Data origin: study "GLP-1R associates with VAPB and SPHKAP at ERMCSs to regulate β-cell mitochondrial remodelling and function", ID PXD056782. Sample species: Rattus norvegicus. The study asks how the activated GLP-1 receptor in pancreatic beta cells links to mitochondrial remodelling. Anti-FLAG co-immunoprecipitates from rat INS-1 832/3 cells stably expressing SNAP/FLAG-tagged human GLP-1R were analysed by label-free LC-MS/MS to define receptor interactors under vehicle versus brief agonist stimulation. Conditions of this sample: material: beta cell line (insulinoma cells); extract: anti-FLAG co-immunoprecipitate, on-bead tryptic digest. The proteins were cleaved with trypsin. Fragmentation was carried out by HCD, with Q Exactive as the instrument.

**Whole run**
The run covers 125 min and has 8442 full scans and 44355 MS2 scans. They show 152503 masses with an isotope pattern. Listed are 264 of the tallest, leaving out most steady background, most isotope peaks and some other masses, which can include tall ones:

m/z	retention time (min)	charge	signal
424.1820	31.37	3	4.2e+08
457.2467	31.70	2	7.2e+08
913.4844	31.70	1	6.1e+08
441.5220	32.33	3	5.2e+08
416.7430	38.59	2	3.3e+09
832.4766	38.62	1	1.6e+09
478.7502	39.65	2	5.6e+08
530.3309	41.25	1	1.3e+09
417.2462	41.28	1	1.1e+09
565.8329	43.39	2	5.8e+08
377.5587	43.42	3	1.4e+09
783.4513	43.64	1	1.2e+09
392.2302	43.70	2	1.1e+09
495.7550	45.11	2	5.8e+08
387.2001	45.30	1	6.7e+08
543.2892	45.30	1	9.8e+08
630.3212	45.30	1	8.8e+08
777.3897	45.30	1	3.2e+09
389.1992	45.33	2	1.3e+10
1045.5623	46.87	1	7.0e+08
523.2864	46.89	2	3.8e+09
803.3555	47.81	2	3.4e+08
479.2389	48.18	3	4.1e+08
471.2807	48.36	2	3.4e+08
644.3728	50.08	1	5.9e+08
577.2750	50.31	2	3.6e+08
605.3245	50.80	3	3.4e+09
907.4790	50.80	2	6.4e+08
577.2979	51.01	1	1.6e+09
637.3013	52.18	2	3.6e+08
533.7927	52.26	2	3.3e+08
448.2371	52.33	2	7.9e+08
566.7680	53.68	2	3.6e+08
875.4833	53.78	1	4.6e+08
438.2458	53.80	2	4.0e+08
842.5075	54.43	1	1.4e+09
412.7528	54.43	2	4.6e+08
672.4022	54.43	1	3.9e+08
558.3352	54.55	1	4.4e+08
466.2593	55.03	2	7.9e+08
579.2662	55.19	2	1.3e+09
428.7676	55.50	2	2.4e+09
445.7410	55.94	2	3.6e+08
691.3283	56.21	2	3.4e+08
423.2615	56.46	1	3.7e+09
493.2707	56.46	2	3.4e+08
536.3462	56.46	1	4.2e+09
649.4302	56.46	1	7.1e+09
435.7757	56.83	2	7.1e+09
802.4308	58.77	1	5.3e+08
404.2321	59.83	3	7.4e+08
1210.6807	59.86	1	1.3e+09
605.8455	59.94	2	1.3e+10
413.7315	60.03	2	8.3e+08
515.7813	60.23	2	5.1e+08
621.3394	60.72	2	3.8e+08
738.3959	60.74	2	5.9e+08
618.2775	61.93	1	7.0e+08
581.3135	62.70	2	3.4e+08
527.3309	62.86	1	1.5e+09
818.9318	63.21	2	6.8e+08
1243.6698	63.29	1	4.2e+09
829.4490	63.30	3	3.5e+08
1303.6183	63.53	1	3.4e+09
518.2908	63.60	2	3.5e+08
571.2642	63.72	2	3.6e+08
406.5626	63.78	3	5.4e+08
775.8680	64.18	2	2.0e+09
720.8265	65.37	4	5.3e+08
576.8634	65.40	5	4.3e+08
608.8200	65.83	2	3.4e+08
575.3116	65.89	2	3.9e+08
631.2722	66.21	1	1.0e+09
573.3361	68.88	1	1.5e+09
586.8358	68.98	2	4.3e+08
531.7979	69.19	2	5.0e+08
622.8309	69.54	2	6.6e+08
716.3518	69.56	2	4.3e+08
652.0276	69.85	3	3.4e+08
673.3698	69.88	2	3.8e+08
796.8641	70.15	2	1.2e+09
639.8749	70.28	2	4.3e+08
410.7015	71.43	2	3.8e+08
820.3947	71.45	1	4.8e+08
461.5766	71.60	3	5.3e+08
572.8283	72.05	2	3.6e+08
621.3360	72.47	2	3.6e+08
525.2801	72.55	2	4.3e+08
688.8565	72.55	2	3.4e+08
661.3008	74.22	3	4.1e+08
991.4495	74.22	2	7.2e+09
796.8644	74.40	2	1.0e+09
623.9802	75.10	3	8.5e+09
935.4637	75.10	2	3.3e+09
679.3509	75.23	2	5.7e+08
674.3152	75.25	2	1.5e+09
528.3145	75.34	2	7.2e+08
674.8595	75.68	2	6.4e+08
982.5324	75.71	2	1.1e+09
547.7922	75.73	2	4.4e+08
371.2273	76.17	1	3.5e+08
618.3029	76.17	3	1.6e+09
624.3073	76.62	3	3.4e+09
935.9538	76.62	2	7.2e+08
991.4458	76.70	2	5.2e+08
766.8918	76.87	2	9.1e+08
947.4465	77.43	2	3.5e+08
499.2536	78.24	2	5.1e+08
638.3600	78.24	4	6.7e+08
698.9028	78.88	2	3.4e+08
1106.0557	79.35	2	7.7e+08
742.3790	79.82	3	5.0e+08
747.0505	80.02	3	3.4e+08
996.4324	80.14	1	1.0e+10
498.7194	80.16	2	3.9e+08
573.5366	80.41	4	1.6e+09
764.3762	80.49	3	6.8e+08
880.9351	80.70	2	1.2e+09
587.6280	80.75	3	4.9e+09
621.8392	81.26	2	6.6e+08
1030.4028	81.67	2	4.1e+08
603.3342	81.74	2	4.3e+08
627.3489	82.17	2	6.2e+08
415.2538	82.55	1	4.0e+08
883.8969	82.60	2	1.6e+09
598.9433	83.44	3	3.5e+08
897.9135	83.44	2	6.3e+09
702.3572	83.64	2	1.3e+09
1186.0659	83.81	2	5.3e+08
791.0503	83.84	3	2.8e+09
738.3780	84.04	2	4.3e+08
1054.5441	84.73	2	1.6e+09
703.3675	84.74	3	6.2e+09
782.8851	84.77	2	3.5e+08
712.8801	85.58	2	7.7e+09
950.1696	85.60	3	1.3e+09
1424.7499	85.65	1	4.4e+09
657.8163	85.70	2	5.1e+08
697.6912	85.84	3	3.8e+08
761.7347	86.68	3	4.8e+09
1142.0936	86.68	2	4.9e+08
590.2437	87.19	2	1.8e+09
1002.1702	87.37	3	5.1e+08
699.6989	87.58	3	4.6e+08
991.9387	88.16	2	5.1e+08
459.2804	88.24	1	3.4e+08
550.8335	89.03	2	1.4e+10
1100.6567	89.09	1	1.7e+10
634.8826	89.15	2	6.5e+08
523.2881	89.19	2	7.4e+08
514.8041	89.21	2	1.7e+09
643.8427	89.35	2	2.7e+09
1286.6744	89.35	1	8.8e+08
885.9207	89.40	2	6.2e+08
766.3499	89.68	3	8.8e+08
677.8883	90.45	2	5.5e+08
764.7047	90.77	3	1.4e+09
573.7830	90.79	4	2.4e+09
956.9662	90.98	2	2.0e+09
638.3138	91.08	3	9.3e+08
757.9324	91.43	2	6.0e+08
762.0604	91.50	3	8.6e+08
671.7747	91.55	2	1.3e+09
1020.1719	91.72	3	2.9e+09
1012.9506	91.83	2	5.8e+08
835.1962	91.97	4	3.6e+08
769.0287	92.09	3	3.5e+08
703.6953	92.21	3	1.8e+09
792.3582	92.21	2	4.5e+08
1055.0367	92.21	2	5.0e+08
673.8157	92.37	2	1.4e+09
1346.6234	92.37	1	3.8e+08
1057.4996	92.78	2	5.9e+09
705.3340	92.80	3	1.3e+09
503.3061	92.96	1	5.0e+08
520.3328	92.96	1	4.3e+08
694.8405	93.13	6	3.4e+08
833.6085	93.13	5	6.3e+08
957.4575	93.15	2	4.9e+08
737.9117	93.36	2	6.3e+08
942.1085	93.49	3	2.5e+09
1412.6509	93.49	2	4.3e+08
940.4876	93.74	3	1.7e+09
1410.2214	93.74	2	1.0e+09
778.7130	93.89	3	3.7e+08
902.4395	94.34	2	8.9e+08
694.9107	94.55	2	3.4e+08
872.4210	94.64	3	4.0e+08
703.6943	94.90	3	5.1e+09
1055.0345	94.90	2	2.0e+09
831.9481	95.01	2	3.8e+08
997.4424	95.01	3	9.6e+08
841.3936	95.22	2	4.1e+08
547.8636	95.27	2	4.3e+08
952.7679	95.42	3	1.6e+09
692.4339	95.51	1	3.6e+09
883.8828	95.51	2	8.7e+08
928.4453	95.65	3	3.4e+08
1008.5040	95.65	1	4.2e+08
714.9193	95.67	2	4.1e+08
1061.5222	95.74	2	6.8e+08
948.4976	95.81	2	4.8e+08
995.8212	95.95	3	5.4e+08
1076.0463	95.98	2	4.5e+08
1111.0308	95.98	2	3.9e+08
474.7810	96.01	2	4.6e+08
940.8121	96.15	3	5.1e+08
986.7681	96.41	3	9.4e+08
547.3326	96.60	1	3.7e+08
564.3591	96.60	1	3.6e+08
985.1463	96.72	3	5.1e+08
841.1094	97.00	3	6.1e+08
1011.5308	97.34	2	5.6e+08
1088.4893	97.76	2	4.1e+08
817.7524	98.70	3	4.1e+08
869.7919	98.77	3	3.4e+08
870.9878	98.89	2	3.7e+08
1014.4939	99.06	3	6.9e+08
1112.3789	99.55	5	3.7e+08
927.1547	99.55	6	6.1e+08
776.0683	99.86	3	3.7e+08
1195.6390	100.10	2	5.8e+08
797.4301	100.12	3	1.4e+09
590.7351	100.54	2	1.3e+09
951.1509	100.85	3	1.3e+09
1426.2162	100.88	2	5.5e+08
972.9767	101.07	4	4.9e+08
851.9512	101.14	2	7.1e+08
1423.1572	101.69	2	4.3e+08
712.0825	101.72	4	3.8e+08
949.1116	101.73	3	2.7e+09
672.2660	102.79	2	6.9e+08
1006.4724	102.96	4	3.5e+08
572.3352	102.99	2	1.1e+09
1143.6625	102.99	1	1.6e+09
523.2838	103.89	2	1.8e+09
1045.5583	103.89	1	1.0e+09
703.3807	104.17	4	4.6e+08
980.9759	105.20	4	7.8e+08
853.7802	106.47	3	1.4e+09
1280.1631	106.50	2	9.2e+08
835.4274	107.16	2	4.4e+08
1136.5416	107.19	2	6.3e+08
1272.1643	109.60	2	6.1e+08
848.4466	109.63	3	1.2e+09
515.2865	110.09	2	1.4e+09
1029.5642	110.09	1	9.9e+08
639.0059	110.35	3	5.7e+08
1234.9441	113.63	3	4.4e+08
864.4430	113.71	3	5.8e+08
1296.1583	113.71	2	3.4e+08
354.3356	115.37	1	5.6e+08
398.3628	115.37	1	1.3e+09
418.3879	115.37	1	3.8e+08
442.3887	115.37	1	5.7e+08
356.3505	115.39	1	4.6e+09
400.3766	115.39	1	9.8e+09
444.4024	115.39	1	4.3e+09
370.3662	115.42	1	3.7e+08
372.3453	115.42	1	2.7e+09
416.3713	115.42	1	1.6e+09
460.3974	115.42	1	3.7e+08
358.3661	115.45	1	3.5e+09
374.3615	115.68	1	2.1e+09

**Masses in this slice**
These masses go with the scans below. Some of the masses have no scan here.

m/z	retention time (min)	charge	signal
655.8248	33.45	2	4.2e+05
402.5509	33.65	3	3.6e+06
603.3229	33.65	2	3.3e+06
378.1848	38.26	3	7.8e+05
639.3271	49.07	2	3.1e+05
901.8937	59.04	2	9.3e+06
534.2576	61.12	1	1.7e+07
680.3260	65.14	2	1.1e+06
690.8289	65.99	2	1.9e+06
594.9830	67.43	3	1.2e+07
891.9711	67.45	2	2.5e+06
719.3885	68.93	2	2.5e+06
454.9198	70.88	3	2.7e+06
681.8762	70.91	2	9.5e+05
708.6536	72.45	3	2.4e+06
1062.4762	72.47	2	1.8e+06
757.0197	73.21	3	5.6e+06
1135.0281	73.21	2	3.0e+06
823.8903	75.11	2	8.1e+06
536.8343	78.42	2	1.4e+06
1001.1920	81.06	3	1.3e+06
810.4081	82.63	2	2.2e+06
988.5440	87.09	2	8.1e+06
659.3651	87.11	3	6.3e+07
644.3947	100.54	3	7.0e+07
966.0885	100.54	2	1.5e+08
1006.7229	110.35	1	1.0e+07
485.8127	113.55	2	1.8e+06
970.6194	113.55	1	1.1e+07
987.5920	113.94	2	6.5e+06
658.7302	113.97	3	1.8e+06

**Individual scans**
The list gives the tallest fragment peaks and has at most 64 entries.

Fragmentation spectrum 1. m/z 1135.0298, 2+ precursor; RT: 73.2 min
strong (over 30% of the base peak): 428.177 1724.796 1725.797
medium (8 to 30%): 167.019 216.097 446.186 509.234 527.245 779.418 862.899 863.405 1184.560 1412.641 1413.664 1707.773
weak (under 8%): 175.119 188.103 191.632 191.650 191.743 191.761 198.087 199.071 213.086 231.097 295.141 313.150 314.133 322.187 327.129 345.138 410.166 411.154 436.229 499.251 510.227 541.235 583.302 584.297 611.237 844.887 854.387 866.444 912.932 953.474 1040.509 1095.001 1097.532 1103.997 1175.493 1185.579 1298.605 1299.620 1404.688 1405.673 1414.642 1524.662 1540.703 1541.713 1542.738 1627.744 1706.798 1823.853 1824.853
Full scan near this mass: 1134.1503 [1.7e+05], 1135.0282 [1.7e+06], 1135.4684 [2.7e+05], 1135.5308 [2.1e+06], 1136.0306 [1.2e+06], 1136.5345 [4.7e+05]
Best candidate: NTETVPSQNNSGSSSPVFNFR
Conf.: 99%
Lower-ranked matches: none
Fragment annotation: 175.119 -> y1; 188.103 -> a2; 198.087 -> b2-H2O; 199.071 -> b2-NH3; 213.086 -> int TE-H2O; 216.097 -> b2; 231.097 -> int TE; 295.141 -> int PSQ-H2O; 313.150 -> int PSQ; 322.187 -> y2; 327.129 -> b3-H2O; 345.138 -> b3; 428.177 -> b4-H2O; 436.229 -> y3; 446.186 -> b4; 527.245 -> b5-H2O; 541.235 -> int PSQNN; 583.302 -> y4; 779.418 -> y6; 854.387 -> y16-NH3^2; 862.899 -> y16^2; 863.405 -> y16^2 iso1; 866.444 -> y7; 953.474 -> y8; 1040.509 -> y9; 1097.532 -> y10; 1184.560 -> y11; 1298.605 -> y12; 1412.641 -> y13; 1540.703 -> y14; 1541.713 -> y14 iso1; 1627.744 -> y15; 1706.798 -> y16-H2O; 1707.773 -> y16-NH3; 1724.796 -> y16; 1725.797 -> y16 iso1; 1823.853 -> y17; 1824.853 -> y17 iso1

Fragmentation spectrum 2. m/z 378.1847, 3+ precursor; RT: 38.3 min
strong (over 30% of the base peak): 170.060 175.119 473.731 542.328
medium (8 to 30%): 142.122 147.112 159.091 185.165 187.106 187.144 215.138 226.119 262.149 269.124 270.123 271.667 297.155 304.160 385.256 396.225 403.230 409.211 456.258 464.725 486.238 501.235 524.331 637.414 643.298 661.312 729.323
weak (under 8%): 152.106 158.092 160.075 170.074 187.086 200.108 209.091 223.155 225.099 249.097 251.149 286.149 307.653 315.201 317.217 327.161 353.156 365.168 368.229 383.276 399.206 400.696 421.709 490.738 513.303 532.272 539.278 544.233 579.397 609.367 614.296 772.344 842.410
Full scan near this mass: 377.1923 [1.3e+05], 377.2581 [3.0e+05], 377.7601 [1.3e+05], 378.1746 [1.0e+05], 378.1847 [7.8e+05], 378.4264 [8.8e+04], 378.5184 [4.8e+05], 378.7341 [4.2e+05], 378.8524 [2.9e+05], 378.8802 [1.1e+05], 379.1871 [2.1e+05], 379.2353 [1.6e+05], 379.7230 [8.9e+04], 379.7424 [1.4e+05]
Best candidate: WEREEVER
Conf.: 98%
Lower-ranked matches: none
Fragment annotation: 158.092 -> y1-NH3; 159.091 -> immonium W; 175.119 -> y1; 286.149 -> y2-H2O; 304.160 -> y2; 400.696 -> y6-NH3^2; 403.230 -> y3; 409.211 -> y6^2; 464.725 -> y7-H2O^2; 473.731 -> y7^2; 532.272 -> y4; 544.233 -> int EREE; 643.298 -> y5-H2O; 661.312 -> y5

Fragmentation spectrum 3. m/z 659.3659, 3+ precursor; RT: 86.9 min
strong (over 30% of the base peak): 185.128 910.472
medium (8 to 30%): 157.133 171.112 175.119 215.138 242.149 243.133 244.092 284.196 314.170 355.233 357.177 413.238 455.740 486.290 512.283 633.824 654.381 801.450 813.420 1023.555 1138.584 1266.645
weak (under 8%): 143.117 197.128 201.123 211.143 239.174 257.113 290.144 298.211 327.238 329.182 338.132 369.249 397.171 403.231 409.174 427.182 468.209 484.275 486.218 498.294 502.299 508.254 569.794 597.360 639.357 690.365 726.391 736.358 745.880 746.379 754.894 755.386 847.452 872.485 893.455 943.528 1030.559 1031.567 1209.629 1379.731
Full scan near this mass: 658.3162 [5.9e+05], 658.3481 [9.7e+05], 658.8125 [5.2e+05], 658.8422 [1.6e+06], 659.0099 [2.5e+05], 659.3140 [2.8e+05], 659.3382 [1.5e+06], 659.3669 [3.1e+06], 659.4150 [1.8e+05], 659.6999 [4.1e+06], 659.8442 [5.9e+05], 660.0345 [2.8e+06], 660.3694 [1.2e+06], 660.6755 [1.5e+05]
Best candidate: IAVALEIGADLPSSHVIDR
Conf.: 99%
Lower-ranked matches: none
Fragment annotation: 143.117 -> int AV-CO; 157.133 -> a2; 171.112 -> int AV; 175.119 -> y1; 185.128 -> b2; 211.143 -> int LP; 215.138 -> int LE-CO; 242.149 -> int AVA; 243.133 -> int LE; 244.092 -> int GAD; 284.196 -> b3; 290.144 -> y2; 314.170 -> int ALE; 327.238 -> a4; 355.233 -> b4; 357.177 -> int IGAD; 403.231 -> y3; 413.238 -> int VALE; 455.740 -> y8^2; 502.299 -> y4; 508.254 -> int PSSHV; 512.283 -> y9^2; 569.794 -> y10^2; 597.360 -> b6; 633.824 -> y12^2; 639.357 -> y5; 690.365 -> y13^2; 726.391 -> y6; 745.880 -> y14-H2O^2; 746.379 -> y14-NH3^2; 754.894 -> y14^2; 813.420 -> y7; 893.455 -> y8-NH3; 910.472 -> y8; 1023.555 -> y9; 1138.584 -> y10; 1209.629 -> y11; 1266.645 -> y12; 1379.731 -> y13

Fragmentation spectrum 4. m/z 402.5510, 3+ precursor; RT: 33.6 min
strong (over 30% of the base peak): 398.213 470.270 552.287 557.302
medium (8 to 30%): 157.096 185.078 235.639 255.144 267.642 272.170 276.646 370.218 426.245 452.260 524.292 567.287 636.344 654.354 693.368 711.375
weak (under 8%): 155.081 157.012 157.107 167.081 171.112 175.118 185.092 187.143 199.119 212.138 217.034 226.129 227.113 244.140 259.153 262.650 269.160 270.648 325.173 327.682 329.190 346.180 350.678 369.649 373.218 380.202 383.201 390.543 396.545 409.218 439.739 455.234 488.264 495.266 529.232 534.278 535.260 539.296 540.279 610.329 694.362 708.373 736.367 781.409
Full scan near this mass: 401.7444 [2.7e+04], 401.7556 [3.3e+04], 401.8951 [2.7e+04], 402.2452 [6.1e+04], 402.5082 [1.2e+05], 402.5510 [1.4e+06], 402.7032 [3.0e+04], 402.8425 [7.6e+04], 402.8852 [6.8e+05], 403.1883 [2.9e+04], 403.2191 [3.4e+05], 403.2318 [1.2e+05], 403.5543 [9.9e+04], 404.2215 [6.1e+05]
Best candidate: RSPGPGPSPTPR
Conf.: 99%
Lower-ranked matches: none
Fragment annotation: 155.081 -> int PG; 157.096 -> int SP-CO; 157.107 -> y1-H2O; 167.081 -> int SP-H2O; 175.118 -> y1; 185.092 -> int SP; 226.129 -> b2-H2O; 227.113 -> b2-NH3; 235.639 -> y4^2; 244.140 -> b2; 255.144 -> y2-NH3; 267.642 -> b6-H2O^2; 272.170 -> y2; 276.646 -> b6^2; 325.173 -> b7^2; 327.682 -> y6^2; 370.218 -> a4; 373.218 -> y3; 380.202 -> b4-H2O; 396.545 -> p-H2O^3; 398.213 -> b4; 452.260 -> y4-H2O; 470.270 -> y4; 495.266 -> b5; 524.292 -> a6; 534.278 -> b6-H2O; 535.260 -> b6-NH3; 539.296 -> y5-H2O; 540.279 -> y5-NH3; 552.287 -> b6; 557.302 -> y5; 636.344 -> y6-H2O; 654.354 -> y6; 693.368 -> y7-H2O; 708.373 -> a8; 711.375 -> y7; 736.367 -> b8

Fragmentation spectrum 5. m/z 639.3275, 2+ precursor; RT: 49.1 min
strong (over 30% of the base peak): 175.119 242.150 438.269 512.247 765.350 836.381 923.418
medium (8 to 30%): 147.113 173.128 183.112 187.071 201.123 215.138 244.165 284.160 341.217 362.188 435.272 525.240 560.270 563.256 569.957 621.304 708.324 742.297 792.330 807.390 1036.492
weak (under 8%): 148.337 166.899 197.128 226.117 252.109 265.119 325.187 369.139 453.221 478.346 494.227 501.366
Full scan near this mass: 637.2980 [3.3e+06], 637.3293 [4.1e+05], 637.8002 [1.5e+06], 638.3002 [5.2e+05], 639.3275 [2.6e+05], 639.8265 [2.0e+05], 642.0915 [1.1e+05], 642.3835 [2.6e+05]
Best candidate: AGLLSAGSSGSAGSR
Conf.: 99%
Lower-ranked matches: none
Fragment annotation: 173.128 -> int LS-CO; 175.119 -> y1; 183.112 -> int LS-H2O; 201.123 -> int LS; 242.150 -> b3; 621.304 -> y7; 708.324 -> y8; 765.350 -> y9; 836.381 -> y10; 923.418 -> y11; 1036.492 -> y12

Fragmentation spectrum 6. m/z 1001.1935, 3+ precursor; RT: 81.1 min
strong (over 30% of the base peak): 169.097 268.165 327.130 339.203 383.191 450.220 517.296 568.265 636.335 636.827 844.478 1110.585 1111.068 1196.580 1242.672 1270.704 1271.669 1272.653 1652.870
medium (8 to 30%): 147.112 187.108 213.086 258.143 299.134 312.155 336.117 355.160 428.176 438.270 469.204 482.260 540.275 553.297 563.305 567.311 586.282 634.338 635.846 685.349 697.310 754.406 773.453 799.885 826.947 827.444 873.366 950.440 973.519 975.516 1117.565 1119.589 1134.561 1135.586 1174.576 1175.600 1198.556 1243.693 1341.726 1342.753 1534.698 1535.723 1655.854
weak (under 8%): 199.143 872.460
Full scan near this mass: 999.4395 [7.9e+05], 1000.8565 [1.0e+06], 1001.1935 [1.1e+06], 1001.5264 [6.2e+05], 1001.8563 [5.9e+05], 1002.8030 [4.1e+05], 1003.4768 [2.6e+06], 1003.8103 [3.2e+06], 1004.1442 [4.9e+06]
Best candidate: DVPAVAVEPEQNVPDVAPVVSDQKPSVSK as its M+1 isotope
Conf.: 60%
Lower-ranked matches: DVPAVAVEPEQN[+0.9840]VPDVAPVVSDQKPSVSK 20%; DVPAVAVEPEQ[+0.9840]NVPDVAPVVSDQKPSVSK 5%
The extra dalton could be deamidation or an isotope peak.
Fragment annotation (first sequence): 147.112 -> y1; 187.108 -> a2; 268.165 -> int VPA; 312.155 -> b3; 339.203 -> int PAVA; 355.160 -> int PEQ; 383.191 -> b4; 438.270 -> int PAVAV; 469.204 -> int PEQN; 482.260 -> b5; 517.296 -> y5; 553.297 -> b6; 567.311 -> int PAVAVE; 635.846 -> y12^2; 773.453 -> y7; 826.947 -> y16^2; 827.444 -> y16^2 iso1; 975.516 -> y9; 1110.585 -> y21^2; 1117.565 -> b11-H2O; 1270.704 -> y12; 1341.726 -> y13; 1652.870 -> y16

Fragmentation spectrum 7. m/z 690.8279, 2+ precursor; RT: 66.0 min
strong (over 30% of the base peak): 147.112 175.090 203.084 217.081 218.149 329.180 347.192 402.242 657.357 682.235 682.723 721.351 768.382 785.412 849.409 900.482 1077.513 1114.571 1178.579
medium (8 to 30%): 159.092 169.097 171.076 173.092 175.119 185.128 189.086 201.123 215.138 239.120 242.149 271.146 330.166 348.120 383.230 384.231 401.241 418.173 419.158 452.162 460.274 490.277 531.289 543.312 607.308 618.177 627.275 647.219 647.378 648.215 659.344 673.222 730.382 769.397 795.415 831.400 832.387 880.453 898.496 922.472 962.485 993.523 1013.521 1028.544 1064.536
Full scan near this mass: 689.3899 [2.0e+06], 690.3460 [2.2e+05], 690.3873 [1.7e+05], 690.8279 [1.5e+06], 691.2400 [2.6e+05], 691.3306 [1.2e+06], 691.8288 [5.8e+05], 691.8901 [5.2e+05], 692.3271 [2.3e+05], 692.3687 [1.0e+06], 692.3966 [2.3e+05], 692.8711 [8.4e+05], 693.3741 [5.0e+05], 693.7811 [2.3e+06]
Best candidate: AMTDLQNM[+15.9949]LEAK
Conf.: 99%
Lower-ranked matches: none
Fragment annotation: 147.112 -> y1; 175.090 -> a2; 189.086 -> int TD-CO; 201.123 -> y2-NH3; 203.084 -> b2; 217.081 -> int TD; 218.149 -> y2; 242.149 -> int LQ; 329.180 -> y3-H2O; 330.166 -> y3-NH3; 347.192 -> y3; 348.120 -> int MTD; 419.158 -> b4; 460.274 -> y4; 543.312 -> y5-CH4SO; 607.308 -> y5; 657.357 -> y6-CH4SO; 721.351 -> y6; 785.412 -> y7-CH4SO; 831.400 -> y7-H2O; 832.387 -> y7-NH3; 849.409 -> y7; 898.496 -> y8-CH4SO; 962.485 -> y8; 1013.521 -> y9-CH4SO; 1077.513 -> y9; 1114.571 -> y10-CH4SO

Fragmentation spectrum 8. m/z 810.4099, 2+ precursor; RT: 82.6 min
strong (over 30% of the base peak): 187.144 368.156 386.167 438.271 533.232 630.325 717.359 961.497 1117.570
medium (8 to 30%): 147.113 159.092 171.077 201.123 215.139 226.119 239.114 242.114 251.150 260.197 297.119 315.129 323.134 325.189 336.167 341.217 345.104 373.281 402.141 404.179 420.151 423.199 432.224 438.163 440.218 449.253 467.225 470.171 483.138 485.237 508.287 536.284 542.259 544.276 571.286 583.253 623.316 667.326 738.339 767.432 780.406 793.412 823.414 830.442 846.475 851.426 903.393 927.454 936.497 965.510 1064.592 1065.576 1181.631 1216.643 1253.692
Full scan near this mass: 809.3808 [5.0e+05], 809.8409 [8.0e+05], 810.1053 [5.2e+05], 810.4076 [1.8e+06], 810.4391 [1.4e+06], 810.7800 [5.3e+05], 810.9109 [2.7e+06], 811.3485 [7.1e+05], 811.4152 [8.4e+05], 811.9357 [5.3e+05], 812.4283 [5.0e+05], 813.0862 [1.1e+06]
Best candidate: SGSTAVGVMISPTHIY
Conf.: 90%
Lower-ranked matches: none
Fragment annotation: 315.129 -> b4-H2O; 336.167 -> int PTH; 386.167 -> b5-H2O; 404.179 -> b5; 423.199 -> int SPTH; 432.224 -> y3; 449.253 -> int PTHI; 485.237 -> b6-H2O; 542.259 -> b7-H2O; 630.325 -> y5; 717.359 -> y6; 830.442 -> y7; 1117.570 -> y10; 1216.643 -> y11

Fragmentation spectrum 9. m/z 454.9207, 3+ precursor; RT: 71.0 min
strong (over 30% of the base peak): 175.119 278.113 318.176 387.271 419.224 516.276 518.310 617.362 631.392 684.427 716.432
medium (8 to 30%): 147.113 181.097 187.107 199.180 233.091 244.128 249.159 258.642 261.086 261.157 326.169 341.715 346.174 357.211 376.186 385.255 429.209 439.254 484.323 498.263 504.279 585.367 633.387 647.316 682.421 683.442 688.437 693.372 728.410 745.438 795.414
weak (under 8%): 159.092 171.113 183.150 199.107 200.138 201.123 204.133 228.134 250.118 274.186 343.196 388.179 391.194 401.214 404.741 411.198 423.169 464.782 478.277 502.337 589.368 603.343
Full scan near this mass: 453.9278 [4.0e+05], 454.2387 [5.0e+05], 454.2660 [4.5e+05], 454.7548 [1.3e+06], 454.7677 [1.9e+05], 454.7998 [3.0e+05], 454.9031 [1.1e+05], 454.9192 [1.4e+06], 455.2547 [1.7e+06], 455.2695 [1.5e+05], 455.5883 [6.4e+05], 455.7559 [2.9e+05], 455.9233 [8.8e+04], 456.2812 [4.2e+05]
Best candidate: KDIFLVMPTGGGK
Conf.: 99%
Lower-ranked matches: none
Fragment annotation: 147.113 -> y1; 187.107 -> y2-NH3; 204.133 -> y2; 244.128 -> b2; 258.642 -> y6^2; 261.157 -> y3; 318.176 -> y4; 357.211 -> b3; 376.186 -> int DIF; 401.214 -> y5-H2O; 419.224 -> y5; 498.263 -> y6-H2O; 504.279 -> b4; 516.276 -> y6; 589.368 -> a5; 617.362 -> b5; 647.316 -> y7; 688.437 -> a6; 716.432 -> b6

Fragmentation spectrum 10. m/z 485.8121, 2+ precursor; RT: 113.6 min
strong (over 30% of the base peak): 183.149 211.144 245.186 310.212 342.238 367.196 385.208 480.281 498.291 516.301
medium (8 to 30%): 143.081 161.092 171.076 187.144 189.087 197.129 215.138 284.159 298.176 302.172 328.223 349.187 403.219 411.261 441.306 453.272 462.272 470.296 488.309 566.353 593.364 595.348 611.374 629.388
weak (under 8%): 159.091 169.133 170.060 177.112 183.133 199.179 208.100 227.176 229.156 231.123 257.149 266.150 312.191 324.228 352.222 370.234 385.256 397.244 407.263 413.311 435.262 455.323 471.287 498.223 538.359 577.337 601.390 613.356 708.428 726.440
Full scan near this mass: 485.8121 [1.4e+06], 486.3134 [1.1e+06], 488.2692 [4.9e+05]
Best candidate: STLTLIPLL
Conf.: 99%
Lower-ranked matches: none
Fragment annotation: 161.092 -> a2; 171.076 -> b2-H2O; 183.149 -> int IP-CO; 187.144 -> int TL-CO; 189.087 -> b2; 197.129 -> int TL-H2O; 211.144 -> int IP; 215.138 -> int TL; 227.176 -> y2-H2O; 245.186 -> y2; 284.159 -> b3-H2O; 302.172 -> b3; 310.212 -> int LTL-H2O; 324.228 -> y3-H2O; 328.223 -> int LTL; 342.238 -> y3; 385.208 -> b4-H2O; 403.219 -> b4; 441.306 -> int LTLI; 455.323 -> y4; 488.309 -> a5; 498.291 -> b5-H2O; 516.301 -> b5; 601.390 -> a6; 611.374 -> b6-H2O; 629.388 -> b6; 708.428 -> b7-H2O; 726.440 -> b7

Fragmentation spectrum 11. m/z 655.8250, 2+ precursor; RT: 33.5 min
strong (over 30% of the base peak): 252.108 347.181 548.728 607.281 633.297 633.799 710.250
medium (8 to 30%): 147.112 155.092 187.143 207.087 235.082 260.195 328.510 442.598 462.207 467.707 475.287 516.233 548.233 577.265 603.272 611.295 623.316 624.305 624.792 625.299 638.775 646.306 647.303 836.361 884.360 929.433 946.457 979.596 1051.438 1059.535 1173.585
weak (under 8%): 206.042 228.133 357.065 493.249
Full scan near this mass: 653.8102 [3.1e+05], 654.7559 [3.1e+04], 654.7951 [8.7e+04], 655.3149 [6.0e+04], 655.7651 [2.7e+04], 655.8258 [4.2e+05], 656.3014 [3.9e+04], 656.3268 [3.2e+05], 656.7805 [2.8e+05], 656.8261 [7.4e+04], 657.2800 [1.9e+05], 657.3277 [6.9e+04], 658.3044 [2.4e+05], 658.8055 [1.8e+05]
Best candidate: HNLQNNDSQLK
Conf.: 99%
Lower-ranked matches: none
Fragment annotation: 147.112 -> y1; 235.082 -> b2-NH3; 252.108 -> b2; 260.195 -> y2; 347.181 -> b3-H2O; 462.207 -> b8^2; 475.287 -> y4; 493.249 -> b4; 647.303 -> p-NH3^2; 836.361 -> b7; 929.433 -> y8-NH3; 946.457 -> y8; 1051.438 -> b9; 1059.535 -> y9; 1173.585 -> y10

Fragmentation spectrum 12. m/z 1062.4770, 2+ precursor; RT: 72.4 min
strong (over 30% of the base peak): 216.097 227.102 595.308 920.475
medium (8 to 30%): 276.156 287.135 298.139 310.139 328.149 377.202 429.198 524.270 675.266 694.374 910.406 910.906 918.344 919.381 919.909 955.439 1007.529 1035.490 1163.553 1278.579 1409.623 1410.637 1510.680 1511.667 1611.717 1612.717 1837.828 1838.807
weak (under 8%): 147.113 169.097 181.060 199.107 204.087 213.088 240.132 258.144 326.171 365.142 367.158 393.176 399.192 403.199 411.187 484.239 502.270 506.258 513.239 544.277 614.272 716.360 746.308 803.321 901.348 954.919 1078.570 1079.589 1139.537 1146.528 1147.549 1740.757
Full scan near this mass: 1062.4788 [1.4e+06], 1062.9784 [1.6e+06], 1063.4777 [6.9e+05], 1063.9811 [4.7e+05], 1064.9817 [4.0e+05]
Best candidate: SQAPETTMDQDPEVAFTEK
Conf.: 99%
Lower-ranked matches: none
Fragment annotation: 147.113 -> y1; 169.097 -> int AP; 199.107 -> int PE-CO; 213.088 -> int DP; 216.097 -> b2; 227.102 -> int PE; 258.144 -> y2-H2O; 276.156 -> y2; 287.135 -> b3; 298.139 -> int APE; 310.139 -> int PET-H2O; 326.171 -> int PEV; 328.149 -> int PET; 367.158 -> b4-NH3; 377.202 -> y3; 429.198 -> int PETT; 506.258 -> y4-H2O; 524.270 -> y4; 544.277 -> int PEVAF; 595.308 -> y5; 614.272 -> b6; 675.266 -> int PETTMD; 694.374 -> y6; 910.406 -> y16-H2O^2; 910.906 -> y16-NH3^2; 920.475 -> y8; 954.919 -> y17^2; 1035.490 -> y9; 1146.528 -> y10-NH3; 1163.553 -> y10; 1278.579 -> y11; 1409.623 -> y12; 1410.637 -> y12 iso1; 1510.680 -> y13; 1611.717 -> y14; 1612.717 -> y14 iso1; 1740.757 -> y15; 1837.828 -> y16

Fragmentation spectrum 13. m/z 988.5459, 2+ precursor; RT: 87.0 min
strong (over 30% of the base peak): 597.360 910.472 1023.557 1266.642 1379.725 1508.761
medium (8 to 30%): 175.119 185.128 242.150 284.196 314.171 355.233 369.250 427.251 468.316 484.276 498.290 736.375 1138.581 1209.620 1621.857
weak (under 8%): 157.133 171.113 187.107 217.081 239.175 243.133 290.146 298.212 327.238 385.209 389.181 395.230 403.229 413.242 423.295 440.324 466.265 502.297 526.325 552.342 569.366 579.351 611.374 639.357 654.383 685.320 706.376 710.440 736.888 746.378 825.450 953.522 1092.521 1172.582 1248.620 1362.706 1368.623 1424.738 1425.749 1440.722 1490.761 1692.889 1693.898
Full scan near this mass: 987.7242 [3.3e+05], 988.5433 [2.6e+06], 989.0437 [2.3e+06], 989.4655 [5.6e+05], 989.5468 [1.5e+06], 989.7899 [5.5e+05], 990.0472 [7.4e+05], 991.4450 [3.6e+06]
Same neutral mass as scan 3, at another charge and at about the same time. Shared peaks include scan 3's y4, y5, y8, y9, y10, y11, y12 and y13.
Best candidate: IAVALEIGADLPSSHVIDR
Conf.: 99%
Lower-ranked matches: none
Fragment annotation: 157.133 -> a2; 171.113 -> int AV; 175.119 -> y1; 185.128 -> b2; 242.150 -> int AVA; 243.133 -> int LE; 284.196 -> b3; 290.146 -> y2; 314.171 -> int ALE; 327.238 -> a4; 355.233 -> b4; 385.209 -> int LPSS; 403.229 -> y3; 440.324 -> a5; 468.316 -> b5; 502.297 -> y4; 569.366 -> a6; 579.351 -> b6-H2O; 597.360 -> b6; 639.357 -> y5; 710.440 -> b7; 746.378 -> y14-NH3^2; 910.472 -> y8; 953.522 -> b10; 1023.557 -> y9; 1138.581 -> y10; 1209.620 -> y11; 1248.620 -> y12-H2O; 1266.642 -> y12; 1362.706 -> y13-NH3; 1379.725 -> y13; 1490.761 -> y14-H2O; 1508.761 -> y14; 1621.857 -> y15; 1692.889 -> y16; 1693.898 -> y16 iso1

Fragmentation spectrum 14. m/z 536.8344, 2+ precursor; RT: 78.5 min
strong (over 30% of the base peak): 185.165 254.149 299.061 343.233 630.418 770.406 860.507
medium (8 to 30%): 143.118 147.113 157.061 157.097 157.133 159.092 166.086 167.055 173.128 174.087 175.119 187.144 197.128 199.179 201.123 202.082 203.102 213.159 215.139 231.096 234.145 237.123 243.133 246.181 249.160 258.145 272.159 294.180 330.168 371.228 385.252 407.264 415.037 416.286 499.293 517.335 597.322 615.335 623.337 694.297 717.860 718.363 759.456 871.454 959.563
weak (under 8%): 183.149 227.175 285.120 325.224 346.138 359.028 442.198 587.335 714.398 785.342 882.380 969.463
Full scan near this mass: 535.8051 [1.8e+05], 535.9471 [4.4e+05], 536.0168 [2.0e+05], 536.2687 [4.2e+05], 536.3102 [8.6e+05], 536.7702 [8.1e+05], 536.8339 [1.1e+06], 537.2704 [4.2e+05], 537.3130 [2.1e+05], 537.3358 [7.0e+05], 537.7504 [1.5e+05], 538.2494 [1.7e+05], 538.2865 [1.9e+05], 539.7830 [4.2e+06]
Best candidate: LVTELTGLVK
Conf.: 99%
Lower-ranked matches: none
Fragment annotation: 147.113 -> y1; 185.165 -> a2; 213.159 -> b2; 246.181 -> y2; 254.149 -> int LTG-H2O; 272.159 -> int LTG; 330.168 -> int VTE; 371.228 -> y7-H2O^2; 416.286 -> y4; 517.335 -> y5; 630.418 -> y6; 714.398 -> b7; 759.456 -> y7; 860.507 -> y8

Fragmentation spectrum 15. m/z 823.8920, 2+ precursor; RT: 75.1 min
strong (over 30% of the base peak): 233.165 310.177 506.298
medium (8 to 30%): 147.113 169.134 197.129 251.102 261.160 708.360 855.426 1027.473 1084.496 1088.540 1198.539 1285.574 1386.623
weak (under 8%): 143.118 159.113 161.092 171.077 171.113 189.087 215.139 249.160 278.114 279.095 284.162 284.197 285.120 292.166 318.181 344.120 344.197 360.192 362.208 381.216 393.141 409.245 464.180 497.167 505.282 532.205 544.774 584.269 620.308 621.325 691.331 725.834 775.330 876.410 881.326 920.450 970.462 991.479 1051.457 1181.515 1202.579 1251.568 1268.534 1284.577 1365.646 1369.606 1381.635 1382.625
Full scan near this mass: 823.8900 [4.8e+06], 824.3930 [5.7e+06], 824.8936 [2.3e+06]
Best candidate: FITSNGGDFSDPVYK
Conf.: 99%
Lower-ranked matches: none
Fragment annotation: 147.113 -> y1; 161.092 -> int TS-CO; 169.134 -> int PV-CO; 171.077 -> int TS-H2O; 189.087 -> int TS; 197.129 -> int PV; 215.139 -> int IT; 233.165 -> a2; 261.160 -> b2; 292.166 -> y2-H2O; 310.177 -> y2; 344.120 -> int NGGD; 344.197 -> b3-H2O; 360.192 -> int PVY; 362.208 -> b3; 409.245 -> y3; 506.298 -> y4; 620.308 -> b6; 621.325 -> y5; 691.331 -> y6-NH3; 708.360 -> y6; 775.330 -> b8-NH3; 855.426 -> y7; 970.462 -> y8; 1027.473 -> y9; 1084.496 -> y10; 1181.515 -> y11-NH3; 1198.539 -> y11; 1268.534 -> y12-NH3; 1285.574 -> y12; 1386.623 -> y13

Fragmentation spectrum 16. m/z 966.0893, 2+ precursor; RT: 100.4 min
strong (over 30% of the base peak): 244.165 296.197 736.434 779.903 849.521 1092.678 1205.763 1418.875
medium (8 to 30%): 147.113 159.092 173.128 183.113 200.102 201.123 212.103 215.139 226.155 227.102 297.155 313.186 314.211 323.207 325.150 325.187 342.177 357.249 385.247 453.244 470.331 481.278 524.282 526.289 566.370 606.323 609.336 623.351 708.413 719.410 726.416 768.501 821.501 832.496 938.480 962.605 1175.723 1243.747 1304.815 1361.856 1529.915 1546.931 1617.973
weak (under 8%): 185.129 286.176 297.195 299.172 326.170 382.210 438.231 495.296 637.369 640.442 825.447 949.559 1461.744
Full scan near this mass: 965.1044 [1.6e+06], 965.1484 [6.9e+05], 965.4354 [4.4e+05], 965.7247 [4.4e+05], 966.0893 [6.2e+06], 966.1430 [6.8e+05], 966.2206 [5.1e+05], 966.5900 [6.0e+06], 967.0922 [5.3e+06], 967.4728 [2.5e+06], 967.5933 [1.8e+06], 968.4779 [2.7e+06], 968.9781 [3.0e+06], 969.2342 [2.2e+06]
Best candidate: VTIAQGGVLPNIQAVLLPK
Conf.: 99%
Lower-ranked matches: none
Fragment annotation: 147.113 -> y1; 173.128 -> a2; 183.113 -> b2-H2O; 185.129 -> int IA; 200.102 -> int AQ; 201.123 -> b2; 212.103 -> int PN; 215.139 -> int TI; 226.155 -> y2-H2O; 244.165 -> y2; 286.176 -> int TIA; 296.197 -> b3-H2O; 299.172 -> int QAV; 313.186 -> int IAQ; 314.211 -> b3; 325.187 -> int LPN; 342.177 -> int QGGV; 357.249 -> y3; 385.247 -> b4; 453.244 -> int PNIQ; 470.331 -> y4; 495.296 -> b5-H2O; 524.282 -> int PNIQA; 609.336 -> b7-H2O; 623.351 -> int PNIQAV; 640.442 -> y6; 708.413 -> b8-H2O; 726.416 -> b8; 768.501 -> y7; 821.501 -> b9-H2O; 1092.678 -> y10; 1205.763 -> y11; 1304.815 -> y12; 1361.856 -> y13; 1418.875 -> y14; 1529.915 -> y15-NH3; 1546.931 -> y15; 1617.973 -> y16

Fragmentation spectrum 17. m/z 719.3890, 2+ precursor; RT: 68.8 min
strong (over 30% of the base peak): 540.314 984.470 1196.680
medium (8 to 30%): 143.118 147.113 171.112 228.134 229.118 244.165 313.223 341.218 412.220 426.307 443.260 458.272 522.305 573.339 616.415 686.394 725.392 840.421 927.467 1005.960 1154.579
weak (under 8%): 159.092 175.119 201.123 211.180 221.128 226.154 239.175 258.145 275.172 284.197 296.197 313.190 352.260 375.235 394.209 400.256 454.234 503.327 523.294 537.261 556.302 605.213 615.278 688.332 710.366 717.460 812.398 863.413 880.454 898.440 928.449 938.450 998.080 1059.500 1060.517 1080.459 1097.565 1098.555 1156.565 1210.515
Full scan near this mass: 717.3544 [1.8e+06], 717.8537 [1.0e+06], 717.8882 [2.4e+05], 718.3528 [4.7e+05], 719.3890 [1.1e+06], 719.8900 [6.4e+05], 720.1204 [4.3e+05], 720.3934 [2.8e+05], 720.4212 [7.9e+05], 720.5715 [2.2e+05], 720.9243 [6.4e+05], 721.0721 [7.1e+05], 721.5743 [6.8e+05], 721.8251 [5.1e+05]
Best candidate: GLLGLGSDGQPPAQK
Conf.: 99%
Lower-ranked matches: none
Fragment annotation: 143.118 -> a2; 147.113 -> y1; 171.112 -> b2; 228.134 -> int GLG; 258.145 -> y2-NH3; 275.172 -> y2; 284.197 -> b3; 313.223 -> a4; 341.218 -> b4; 394.209 -> int QPPA; 443.260 -> y4; 523.294 -> y5-NH3; 540.314 -> y5; 725.392 -> y7; 840.421 -> y8; 880.454 -> b10-H2O; 984.470 -> y10; 1097.565 -> y11; 1154.579 -> y12

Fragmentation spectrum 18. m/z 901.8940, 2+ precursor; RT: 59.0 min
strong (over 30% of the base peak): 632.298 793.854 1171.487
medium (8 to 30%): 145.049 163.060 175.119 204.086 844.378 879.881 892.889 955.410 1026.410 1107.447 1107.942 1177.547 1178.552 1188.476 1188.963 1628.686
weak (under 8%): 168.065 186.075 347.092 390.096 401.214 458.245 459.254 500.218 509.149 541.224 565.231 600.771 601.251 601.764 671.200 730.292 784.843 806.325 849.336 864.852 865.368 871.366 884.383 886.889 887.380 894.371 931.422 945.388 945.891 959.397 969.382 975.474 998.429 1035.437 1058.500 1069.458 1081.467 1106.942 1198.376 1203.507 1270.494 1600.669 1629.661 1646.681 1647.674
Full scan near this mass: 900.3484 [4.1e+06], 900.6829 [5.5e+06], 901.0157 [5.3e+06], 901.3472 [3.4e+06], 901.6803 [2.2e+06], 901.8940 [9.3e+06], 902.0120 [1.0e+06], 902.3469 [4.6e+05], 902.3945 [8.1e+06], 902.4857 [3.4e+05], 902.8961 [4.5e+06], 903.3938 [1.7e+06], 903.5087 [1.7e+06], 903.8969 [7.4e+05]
Best candidate: no reliable match

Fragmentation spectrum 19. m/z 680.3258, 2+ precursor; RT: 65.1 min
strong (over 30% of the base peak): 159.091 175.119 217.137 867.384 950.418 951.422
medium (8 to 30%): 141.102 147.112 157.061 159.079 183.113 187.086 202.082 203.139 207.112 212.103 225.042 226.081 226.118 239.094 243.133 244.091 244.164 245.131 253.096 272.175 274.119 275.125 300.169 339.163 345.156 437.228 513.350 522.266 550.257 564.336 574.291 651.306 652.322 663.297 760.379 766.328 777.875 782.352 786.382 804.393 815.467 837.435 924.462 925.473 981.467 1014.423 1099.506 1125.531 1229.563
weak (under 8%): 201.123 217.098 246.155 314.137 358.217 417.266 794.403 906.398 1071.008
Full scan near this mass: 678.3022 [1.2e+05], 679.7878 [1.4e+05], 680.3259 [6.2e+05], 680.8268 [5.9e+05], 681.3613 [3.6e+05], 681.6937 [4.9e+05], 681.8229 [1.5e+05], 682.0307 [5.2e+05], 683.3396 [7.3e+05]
Best candidate: no confident match

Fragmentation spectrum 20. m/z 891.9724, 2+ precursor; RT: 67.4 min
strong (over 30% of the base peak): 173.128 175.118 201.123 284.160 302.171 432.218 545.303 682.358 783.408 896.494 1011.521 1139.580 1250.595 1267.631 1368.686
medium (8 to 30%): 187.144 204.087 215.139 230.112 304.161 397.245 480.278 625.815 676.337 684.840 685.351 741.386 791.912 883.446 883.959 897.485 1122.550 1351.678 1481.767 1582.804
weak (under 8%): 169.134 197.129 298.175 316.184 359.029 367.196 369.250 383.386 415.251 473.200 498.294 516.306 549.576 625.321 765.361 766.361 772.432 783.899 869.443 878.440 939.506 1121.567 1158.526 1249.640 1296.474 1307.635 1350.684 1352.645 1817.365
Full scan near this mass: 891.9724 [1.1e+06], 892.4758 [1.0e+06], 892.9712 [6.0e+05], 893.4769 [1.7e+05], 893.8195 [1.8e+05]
Best candidate: SLTLTQQDITHLQER
Conf.: 99%
Lower-ranked matches: none
Fragment annotation: 173.128 -> a2; 175.118 -> y1; 187.144 -> int LT-CO; 197.129 -> int LT-H2O; 201.123 -> b2; 215.139 -> int LT; 230.112 -> int TQ; 284.160 -> b3-H2O; 298.175 -> int TLT-H2O; 302.171 -> b3; 304.161 -> y2; 316.184 -> int TLT; 397.245 -> b4-H2O; 415.251 -> b4; 432.218 -> y3; 473.200 -> int TQQD; 498.294 -> b5-H2O; 516.306 -> b5; 545.303 -> y4; 625.321 -> y10-H2O^2; 625.815 -> y10-NH3^2; 676.337 -> y11-NH3^2; 682.358 -> y5; 684.840 -> y11^2; 741.386 -> y12^2; 783.408 -> y6; 791.912 -> y13^2; 869.443 -> b8-H2O; 883.446 -> p-NH3^2; 896.494 -> y7; 1011.521 -> y8; 1121.567 -> y9-H2O; 1122.550 -> y9-NH3; 1139.580 -> y9; 1249.640 -> y10-H2O; 1250.595 -> y10-NH3; 1267.631 -> y10; 1350.684 -> y11-H2O; 1368.686 -> y11; 1481.767 -> y12; 1582.804 -> y13

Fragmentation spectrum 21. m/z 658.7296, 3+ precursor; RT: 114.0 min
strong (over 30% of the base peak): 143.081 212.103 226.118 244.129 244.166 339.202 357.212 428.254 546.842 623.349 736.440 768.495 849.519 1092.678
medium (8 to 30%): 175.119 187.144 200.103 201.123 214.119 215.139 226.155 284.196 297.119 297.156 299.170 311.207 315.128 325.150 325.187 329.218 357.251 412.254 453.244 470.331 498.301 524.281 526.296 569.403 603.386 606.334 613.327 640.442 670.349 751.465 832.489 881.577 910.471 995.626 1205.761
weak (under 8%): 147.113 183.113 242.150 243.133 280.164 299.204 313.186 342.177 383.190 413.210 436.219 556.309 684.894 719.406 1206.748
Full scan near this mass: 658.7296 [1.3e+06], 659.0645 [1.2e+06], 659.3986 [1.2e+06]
Compared with scan 16, the neutral mass is about 43.00 Da heavier. Recurring here: scan 16's y1, y2, y3, y4, y6, y7, y10 and y11. Shifted by that mass: that scan's b2 to 244.129, b3 to 357.212, b4 to 428.254.
Best candidate: [+43.0058]-VTIAQGGVLPNIQAVLLPK
Conf.: 90%
Lower-ranked matches: none
Fragment annotation: 143.081 -> b1; 147.113 -> y1; 187.144 -> int TI-CO; 200.103 -> int AQ; 212.103 -> int PN; 214.119 -> int GGV; 215.139 -> int TI; 226.118 -> b2-H2O; 226.155 -> y2-H2O; 242.150 -> int IQ; 244.129 -> b2; 244.166 -> y2; 284.196 -> int AVL; 299.170 -> int QAV; 313.186 -> int IAQ; 325.187 -> int LPN; 329.218 -> a3; 339.202 -> b3-H2O; 342.177 -> int QGGV; 357.212 -> b3; 357.251 -> y3; 412.254 -> int IQAV; 428.254 -> b4; 453.244 -> int PNIQ; 470.331 -> y4; 524.281 -> int PNIQA; 546.842 -> y10^2; 556.309 -> b5; 569.403 -> y5; 603.386 -> y11^2; 613.327 -> b6; 623.349 -> int PNIQAV; 640.442 -> y6; 670.349 -> b7; 751.465 -> y7-NH3; 768.495 -> y7; 881.577 -> y8; 995.626 -> y9; 1092.678 -> y10; 1205.761 -> y11

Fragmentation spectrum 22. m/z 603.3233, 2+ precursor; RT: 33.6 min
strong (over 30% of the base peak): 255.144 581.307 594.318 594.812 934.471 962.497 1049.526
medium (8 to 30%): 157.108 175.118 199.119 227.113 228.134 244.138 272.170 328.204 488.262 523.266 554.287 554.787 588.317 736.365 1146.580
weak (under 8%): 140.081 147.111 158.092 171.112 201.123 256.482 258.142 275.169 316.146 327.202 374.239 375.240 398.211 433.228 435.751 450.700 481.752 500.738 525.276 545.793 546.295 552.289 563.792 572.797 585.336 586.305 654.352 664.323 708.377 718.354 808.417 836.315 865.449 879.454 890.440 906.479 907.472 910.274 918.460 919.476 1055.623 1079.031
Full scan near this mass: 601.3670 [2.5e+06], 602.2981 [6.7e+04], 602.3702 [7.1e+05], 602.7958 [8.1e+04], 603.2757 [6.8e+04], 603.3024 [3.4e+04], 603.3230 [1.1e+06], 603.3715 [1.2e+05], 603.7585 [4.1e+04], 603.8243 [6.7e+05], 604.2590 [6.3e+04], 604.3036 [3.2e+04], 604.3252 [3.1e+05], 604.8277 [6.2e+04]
The same neutral mass as scan 4, in a different charge state and at about the same time. Shared peaks include scan 4's b2, b4, b6, b8, y1, y2 and y6.
Best candidate: RSPGPGPSPTPR
Conf.: 99%
Lower-ranked matches: none
Fragment annotation: 157.108 -> y1-H2O; 158.092 -> y1-NH3; 175.118 -> y1; 227.113 -> b2-NH3; 244.138 -> b2; 255.144 -> y2-NH3; 272.170 -> y2; 398.211 -> b4; 433.228 -> y9^2; 481.752 -> y10^2; 525.276 -> y11^2; 552.289 -> b6; 594.318 -> p-H2O^2; 594.812 -> p-NH3^2; 654.352 -> y6; 708.377 -> a8; 718.354 -> b8-H2O; 736.365 -> b8; 808.417 -> y8; 865.449 -> y9; 934.471 -> b10; 962.497 -> y10; 1049.526 -> y11

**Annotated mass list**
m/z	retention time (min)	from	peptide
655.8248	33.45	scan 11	HNLQNNDSQLK
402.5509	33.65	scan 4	RSPGPGPSPTPR
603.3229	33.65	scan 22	RSPGPGPSPTPR
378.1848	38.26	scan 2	WEREEVER
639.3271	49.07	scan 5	AGLLSAGSSGSAGSR
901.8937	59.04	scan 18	not assigned
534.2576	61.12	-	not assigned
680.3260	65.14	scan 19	not assigned
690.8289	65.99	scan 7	AMTDLQNM[+15.9949]LEAK
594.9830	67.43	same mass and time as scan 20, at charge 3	SLTLTQQDITHLQER
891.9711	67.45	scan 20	SLTLTQQDITHLQER
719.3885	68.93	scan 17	GLLGLGSDGQPPAQK
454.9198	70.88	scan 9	KDIFLVMPTGGGK
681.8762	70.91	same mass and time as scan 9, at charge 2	KDIFLVMPTGGGK
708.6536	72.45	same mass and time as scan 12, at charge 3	SQAPETTMDQDPEVAFTEK
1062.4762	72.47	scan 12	SQAPETTMDQDPEVAFTEK
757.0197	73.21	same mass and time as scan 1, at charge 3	NTETVPSQNNSGSSSPVFNFR
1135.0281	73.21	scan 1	NTETVPSQNNSGSSSPVFNFR
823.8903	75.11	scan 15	FITSNGGDFSDPVYK
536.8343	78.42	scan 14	LVTELTGLVK
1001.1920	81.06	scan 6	DVPAVAVEPEQNVPDVAPVVSDQKPSVSK as its M+1 isotope (uncertain)
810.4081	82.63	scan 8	SGSTAVGVMISPTHIY
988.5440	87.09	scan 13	IAVALEIGADLPSSHVIDR
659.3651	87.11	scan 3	IAVALEIGADLPSSHVIDR
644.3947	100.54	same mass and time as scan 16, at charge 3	VTIAQGGVLPNIQAVLLPK
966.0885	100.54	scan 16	VTIAQGGVLPNIQAVLLPK
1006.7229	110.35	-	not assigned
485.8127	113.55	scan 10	STLTLIPLL
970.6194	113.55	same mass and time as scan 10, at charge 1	STLTLIPLL
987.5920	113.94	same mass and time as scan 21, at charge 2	[+43.0058]-VTIAQGGVLPNIQAVLLPK
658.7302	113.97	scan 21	[+43.0058]-VTIAQGGVLPNIQAVLLPK